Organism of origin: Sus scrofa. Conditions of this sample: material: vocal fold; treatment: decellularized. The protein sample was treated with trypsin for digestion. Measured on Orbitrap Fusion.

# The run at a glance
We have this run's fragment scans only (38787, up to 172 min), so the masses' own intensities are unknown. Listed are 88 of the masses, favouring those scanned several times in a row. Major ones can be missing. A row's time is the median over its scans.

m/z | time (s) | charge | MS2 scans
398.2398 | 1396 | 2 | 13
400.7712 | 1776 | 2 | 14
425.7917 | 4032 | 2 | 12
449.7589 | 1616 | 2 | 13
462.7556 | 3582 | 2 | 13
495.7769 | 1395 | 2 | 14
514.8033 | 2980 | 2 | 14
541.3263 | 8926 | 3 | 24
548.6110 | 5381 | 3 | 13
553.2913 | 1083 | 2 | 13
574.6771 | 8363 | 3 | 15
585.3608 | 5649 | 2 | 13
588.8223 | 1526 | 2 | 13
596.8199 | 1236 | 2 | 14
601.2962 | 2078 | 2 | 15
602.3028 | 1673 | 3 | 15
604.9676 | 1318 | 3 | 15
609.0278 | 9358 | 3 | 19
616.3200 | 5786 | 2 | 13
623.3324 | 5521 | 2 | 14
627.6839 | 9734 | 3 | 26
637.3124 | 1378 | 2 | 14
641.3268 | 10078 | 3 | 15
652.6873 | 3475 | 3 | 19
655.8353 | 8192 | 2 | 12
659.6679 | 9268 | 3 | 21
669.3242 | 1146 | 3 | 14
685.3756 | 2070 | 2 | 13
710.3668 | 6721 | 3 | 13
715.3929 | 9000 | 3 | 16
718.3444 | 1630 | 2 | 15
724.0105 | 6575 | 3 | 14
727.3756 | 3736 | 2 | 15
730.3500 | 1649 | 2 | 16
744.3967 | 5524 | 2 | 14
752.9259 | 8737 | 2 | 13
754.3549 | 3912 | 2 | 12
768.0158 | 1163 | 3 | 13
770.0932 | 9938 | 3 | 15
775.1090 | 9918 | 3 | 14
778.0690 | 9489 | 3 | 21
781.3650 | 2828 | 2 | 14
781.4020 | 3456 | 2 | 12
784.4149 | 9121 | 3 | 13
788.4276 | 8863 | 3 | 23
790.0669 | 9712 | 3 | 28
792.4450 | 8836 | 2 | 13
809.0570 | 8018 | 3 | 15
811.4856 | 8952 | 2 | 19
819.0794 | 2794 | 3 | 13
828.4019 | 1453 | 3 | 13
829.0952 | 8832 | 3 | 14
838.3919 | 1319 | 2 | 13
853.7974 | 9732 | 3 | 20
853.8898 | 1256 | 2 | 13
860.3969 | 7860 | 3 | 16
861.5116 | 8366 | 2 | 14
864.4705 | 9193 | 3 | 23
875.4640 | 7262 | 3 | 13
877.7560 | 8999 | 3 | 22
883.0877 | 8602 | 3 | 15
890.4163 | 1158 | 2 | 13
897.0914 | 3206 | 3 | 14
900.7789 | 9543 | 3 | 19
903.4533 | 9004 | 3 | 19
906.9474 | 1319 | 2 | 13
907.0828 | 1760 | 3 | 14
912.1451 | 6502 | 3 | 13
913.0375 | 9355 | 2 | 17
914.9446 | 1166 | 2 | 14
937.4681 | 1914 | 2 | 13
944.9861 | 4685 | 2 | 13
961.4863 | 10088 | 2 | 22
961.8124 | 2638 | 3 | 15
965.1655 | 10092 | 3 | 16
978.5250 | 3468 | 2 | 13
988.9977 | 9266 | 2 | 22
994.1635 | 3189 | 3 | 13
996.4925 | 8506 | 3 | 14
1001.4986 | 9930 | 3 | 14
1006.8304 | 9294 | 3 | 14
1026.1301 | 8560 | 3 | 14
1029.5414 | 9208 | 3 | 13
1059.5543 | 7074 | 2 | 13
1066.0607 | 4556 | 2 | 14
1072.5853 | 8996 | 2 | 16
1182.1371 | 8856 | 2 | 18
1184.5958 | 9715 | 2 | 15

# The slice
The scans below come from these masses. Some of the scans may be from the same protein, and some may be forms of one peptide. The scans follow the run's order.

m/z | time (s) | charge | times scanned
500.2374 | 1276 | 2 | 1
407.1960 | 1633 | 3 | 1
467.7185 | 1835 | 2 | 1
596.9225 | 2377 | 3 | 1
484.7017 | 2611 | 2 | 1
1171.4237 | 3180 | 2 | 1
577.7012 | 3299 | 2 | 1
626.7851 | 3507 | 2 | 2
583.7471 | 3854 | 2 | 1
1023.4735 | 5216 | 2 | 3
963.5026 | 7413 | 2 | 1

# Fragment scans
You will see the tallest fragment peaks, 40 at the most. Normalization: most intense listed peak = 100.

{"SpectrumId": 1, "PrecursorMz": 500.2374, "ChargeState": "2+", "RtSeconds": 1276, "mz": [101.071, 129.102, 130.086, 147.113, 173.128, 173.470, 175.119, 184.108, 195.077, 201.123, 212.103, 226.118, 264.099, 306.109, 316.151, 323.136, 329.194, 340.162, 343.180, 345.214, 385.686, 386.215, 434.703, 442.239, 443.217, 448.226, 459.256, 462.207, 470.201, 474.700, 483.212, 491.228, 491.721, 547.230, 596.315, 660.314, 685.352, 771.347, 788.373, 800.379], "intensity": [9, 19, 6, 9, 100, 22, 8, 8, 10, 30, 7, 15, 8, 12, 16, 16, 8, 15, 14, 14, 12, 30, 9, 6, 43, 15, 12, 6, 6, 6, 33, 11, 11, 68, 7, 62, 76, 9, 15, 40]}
Peak identities: 175.119 y1 +R, 329.194 y3 +PG, 386.215 y4 +G, 547.230 y5 +C(cm), 660.314 y6 +I, 788.373 y7 +Q, 443.217 y8(2+) +P, 212.103 b2 +NP, 340.162 b3 +Q, 771.347 y7-17, 434.703 y8-17(2+), 195.077 b2-17, 323.136 b3-17, 184.108 a2, 491.228 precursor-18(2+), 491.721 precursor-17(2+), 226.118 int(PQ), 101.071 Imm-Q
Suggested sequence: NPQIC(cm)GPGR (almost certain, 99%)

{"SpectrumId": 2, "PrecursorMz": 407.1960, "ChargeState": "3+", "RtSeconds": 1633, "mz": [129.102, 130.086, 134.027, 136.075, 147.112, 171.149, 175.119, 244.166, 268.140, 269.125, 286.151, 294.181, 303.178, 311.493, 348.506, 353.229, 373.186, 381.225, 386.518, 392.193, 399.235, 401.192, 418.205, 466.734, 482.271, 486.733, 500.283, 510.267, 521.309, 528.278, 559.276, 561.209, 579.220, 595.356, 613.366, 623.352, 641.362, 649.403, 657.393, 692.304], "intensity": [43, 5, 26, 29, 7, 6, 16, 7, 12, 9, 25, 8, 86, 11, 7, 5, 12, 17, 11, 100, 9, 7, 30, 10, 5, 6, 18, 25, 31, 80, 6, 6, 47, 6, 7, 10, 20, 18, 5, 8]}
Peak identities: 175.119 y1 +R, 303.178 y2 +Q, 418.205 y3 +D, 579.220 y4 +C(cm), 692.304 y5 +L, 286.151 b2 +ER, 399.235 b3 +L, 528.278 b4 +E, 641.362 b5 +L, 561.209 y4-18, 268.140 b2-18, 269.125 b2-17, 381.225 b3-18, 510.267 b4-18, 623.352 b5-18, 500.283 a4, 613.366 a5, 401.192 precursor-18(3+)
Suggested sequence: ERLELC(cm)DQR (almost certain, 99%)

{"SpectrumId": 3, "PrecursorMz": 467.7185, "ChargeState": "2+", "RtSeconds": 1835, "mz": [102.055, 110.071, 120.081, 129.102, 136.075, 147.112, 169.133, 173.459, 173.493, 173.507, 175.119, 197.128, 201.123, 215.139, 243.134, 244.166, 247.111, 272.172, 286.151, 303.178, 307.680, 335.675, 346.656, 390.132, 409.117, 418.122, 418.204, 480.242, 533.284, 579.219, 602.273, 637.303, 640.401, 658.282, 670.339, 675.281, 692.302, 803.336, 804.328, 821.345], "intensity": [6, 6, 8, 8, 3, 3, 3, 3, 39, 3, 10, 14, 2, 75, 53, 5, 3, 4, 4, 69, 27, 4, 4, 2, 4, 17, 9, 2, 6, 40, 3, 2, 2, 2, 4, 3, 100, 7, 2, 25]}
Relative to scan 2, the neutral mass is about 285.14 Da lighter. Recurring here: that scan's y1, y2, y3, y4 and y5. Moved by the same mass: that scan's b4 to 243.134 (b2 here).
Peak identities: 175.119 y1 +R, 303.178 y2 +Q, 418.204 y3 +D, 579.219 y4 +C(cm), 692.302 y5 +L, 346.656 y5(2+), 821.345 y6 +E, 243.134 b2 +LE, 286.151 y2-17, 675.281 y5-17, 803.336 y6-18, 215.139 a2, 390.132 int(LC(cm)D), 102.055 Imm-E
Suggested sequence: LELC(cm)DQR (almost certain, 99%)

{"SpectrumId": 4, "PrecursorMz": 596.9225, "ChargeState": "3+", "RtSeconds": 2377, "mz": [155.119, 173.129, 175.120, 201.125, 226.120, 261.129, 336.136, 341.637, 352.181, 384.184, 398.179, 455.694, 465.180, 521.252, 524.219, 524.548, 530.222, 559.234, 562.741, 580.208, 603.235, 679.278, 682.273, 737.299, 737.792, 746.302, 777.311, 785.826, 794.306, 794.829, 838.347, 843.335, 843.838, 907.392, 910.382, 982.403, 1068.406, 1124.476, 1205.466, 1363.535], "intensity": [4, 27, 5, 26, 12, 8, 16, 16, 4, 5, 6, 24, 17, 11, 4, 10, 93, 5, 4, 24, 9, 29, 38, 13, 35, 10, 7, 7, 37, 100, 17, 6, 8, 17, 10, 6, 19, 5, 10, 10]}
Peak identities: 175.120 y1 +R, 336.136 y2 +C(cm), 465.180 y3 +E, 580.208 y4 +D, 679.278 y5 +V, 794.306 y6 +D, 907.392 y7 +L, 1068.406 y8 +C(cm), 1205.466 y9 +H, 603.235 y9(2+), 1363.535 y11 +GT, 682.273 y11(2+), 746.302 y12(2+) +Q, 794.829 y13(2+) +P, 530.222 y13(3+), 838.347 y14(2+) +S, 559.234 y14(3+), 201.125 b2 +LS, 737.299 y12-18(2+), 737.792 y12-17(2+), 785.826 y13-18(2+), 352.181 b7-18(2+), 173.129 a2, 226.120 int(PQ), 521.252 int(PQGTH)
Suggested sequence: LSPQGTHC(cm)LDVDEC(cm)R (almost certain, 99%)

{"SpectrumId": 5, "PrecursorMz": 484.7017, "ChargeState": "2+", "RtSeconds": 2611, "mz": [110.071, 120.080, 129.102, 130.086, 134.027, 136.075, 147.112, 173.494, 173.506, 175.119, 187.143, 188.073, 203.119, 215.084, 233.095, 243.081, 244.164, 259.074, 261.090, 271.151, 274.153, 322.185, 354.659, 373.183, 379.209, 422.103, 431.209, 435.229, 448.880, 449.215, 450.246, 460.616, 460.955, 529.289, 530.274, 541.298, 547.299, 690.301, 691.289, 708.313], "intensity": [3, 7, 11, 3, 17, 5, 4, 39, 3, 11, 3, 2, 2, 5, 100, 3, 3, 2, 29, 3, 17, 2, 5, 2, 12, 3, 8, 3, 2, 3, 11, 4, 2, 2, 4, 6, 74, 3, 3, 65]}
Peak identities: 175.119 y1 +R, 322.185 y2 +F, 379.209 y3 +G, 450.246 y4 +A, 547.299 y5 +P, 274.153 y5(2+), 708.313 y6 +C(cm), 354.659 y6(2+), 261.090 b2 +C(cm)V, 422.103 b3 +C(cm), 530.274 y5-17, 691.289 y6-17, 243.081 b2-18, 134.027 a1, 233.095 a2, 259.074 int(C(cm)P), 120.080 Imm-F
Suggested sequence: C(cm)VC(cm)PAGFR (almost certain, 99%)

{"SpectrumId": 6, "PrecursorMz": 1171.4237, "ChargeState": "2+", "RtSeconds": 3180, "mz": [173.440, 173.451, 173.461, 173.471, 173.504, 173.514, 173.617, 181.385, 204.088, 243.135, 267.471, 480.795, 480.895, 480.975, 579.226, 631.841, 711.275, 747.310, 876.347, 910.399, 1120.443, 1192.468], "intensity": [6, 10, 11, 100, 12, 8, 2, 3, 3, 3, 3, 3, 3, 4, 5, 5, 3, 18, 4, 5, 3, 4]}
Peak identities: 579.226 y5, 747.310 y7 +PA, 876.347 y8 +E, 1120.443 y10 +DE, 243.135 b2 +LE
Suggested sequence: LEC(cm)IDNDEC(cm)ADEEPAC(cm)EGGR (highly likely, 90%)

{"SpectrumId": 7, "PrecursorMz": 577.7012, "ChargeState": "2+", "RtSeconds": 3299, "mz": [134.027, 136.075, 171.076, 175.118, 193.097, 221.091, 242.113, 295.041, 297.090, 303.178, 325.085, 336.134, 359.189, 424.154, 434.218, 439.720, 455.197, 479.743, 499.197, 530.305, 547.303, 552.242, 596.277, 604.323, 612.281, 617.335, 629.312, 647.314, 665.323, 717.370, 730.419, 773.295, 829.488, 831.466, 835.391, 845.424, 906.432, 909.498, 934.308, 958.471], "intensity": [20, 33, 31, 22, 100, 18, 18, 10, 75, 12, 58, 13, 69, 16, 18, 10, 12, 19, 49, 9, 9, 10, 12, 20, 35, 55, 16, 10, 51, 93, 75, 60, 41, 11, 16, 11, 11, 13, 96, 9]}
Peak identities: 175.118 y1 +R, 336.134 y2 +C(cm), 499.197 y3 +Y, 612.281 y4 +I, 773.295 y5 +C(cm), 934.308 y6 +C(cm), 221.091 b2 +GY, 193.097 a2, 136.075 Imm-Y
Suggested sequence: GYC(cm)C(cm)IYC(cm)R (almost certain, 99%)

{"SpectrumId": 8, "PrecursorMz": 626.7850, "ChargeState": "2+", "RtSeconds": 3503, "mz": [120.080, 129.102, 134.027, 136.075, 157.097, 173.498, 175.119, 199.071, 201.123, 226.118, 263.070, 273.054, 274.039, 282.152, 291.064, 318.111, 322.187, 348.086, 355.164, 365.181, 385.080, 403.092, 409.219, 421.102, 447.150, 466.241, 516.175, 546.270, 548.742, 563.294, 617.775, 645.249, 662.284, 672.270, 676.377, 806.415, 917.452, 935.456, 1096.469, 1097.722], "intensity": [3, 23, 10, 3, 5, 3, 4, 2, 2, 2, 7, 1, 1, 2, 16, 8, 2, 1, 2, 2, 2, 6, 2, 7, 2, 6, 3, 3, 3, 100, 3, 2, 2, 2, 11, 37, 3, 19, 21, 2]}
Peak identities: none
Suggested sequence: no confident match

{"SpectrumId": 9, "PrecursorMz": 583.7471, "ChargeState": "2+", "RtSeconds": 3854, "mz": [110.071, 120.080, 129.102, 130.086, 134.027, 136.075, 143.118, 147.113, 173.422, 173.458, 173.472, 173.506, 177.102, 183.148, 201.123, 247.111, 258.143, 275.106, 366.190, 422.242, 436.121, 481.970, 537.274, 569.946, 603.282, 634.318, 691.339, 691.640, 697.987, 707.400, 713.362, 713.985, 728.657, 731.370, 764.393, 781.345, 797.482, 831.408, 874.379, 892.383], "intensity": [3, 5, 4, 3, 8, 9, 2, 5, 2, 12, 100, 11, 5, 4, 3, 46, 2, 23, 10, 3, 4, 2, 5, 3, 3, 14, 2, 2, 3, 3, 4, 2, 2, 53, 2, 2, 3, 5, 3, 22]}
Peak identities: 147.113 y1 +K, 422.242 y4 +FAG, 537.274 y5 +D, 634.318 y6 +P, 731.370 y7 +P, 366.190 y7(2+), 892.383 y8 +C(cm), 275.106 b2 +C(cm)L, 436.121 b3 +C(cm), 129.102 y1-18, 130.086 y1-17, 258.143 y3-17, 713.362 y7-18, 874.379 y8-18, 134.027 a1, 247.111 a2, 120.080 Imm-F
Suggested sequence: C(cm)LC(cm)PPDFAGK (almost certain, 99%)

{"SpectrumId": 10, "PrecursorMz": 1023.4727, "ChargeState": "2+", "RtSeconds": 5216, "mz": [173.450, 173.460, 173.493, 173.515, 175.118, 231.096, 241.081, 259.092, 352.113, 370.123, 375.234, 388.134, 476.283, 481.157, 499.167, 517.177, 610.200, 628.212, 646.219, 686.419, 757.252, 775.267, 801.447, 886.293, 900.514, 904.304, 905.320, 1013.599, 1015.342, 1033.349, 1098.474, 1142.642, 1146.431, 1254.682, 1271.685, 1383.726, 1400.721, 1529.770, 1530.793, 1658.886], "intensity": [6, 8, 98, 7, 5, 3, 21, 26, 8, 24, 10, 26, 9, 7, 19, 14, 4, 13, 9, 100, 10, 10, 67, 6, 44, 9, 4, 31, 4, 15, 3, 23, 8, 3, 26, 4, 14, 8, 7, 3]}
Peak identities: 175.118 y1 +R, 375.234 y3 +TV, 476.283 y4 +T, 686.419 y6 +PL, 801.447 y7 +D, 900.514 y8 +V, 1013.599 y9 +L, 1142.642 y10 +E, 1271.685 y11 +E, 1400.721 y12 +E, 1529.770 y13 +E, 259.092 b2 +EE, 388.134 b3 +E, 517.177 b4 +E, 646.219 b5 +E, 775.267 b6 +E, 904.304 b7 +E, 1033.349 b8 +E, 1146.431 b9 +L, 241.081 b2-18, 370.123 b3-18, 499.167 b4-18, 628.212 b5-18, 757.252 b6-18, 886.293 b7-18, 1015.342 b8-18, 231.096 a2
Suggested sequence: EEEEEEEELVDPLTTVR (almost certain, 99%)

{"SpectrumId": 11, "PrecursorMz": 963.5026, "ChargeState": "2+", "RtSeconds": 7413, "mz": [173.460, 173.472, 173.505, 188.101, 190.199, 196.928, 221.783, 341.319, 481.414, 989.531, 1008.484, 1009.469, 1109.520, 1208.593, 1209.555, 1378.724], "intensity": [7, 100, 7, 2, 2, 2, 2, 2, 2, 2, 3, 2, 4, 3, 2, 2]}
Peak identities: 1008.484 y9, 1109.520 y10 +T, 1208.593 y11 +V, 1378.724 y13 +GL
Suggested sequence: TSVLFGLVTGTENPFTSR (about even, 60%)

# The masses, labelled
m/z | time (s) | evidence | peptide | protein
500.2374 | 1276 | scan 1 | NPQIC(cm)GPGR | Latent-transforming growth factor beta-binding protein 4 (A0A480KBI3)
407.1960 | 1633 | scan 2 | ERLELC(cm)DQR | UQCRH
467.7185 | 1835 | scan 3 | LELC(cm)DQR | UQCRH
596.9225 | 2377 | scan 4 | LSPQGTHC(cm)LDVDEC(cm)R | Latent-transforming growth factor beta-binding protein 4 (A0A480KBI3)
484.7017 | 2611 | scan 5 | C(cm)VC(cm)PAGFR | Latent-transforming growth factor beta-binding protein 4 (A0A480KBI3)
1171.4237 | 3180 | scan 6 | LEC(cm)IDNDEC(cm)ADEEPAC(cm)EGGR | Latent-transforming growth factor beta-binding protein 4 (A0A480KBI3)
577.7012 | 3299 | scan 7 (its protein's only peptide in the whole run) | GYC(cm)C(cm)IYC(cm)R | TNMD (rests on one peptide)
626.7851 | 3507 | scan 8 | no label | -
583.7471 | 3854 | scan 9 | C(cm)LC(cm)PPDFAGK | Latent-transforming growth factor beta-binding protein 4 (A0A480KBI3)
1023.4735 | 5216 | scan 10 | EEEEEEEELVDPLTTVR | UQCRH
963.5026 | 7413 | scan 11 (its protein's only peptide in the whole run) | TSVLFGLVTGTENPFTSR (uncertain) | COG1, if the peptide is right (rests on one peptide)

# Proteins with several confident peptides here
- Scans 1, 4, 5, 6 and 9: 5 peptides of Latent-transforming growth factor beta-binding protein 4 (A0A480KBI3). These scans cover residues 90-99, 481-489, 507-521, 625-632 and 1220-1239 of its 1574 residues.
- Scans 2, 3 and 10: 3 peptides of Ubiquinol-cytochrome c reductase hinge protein (UQCRH, A0A4X1WAN4). These scans cover residues 18-34 and 48-56 of its 95 residues.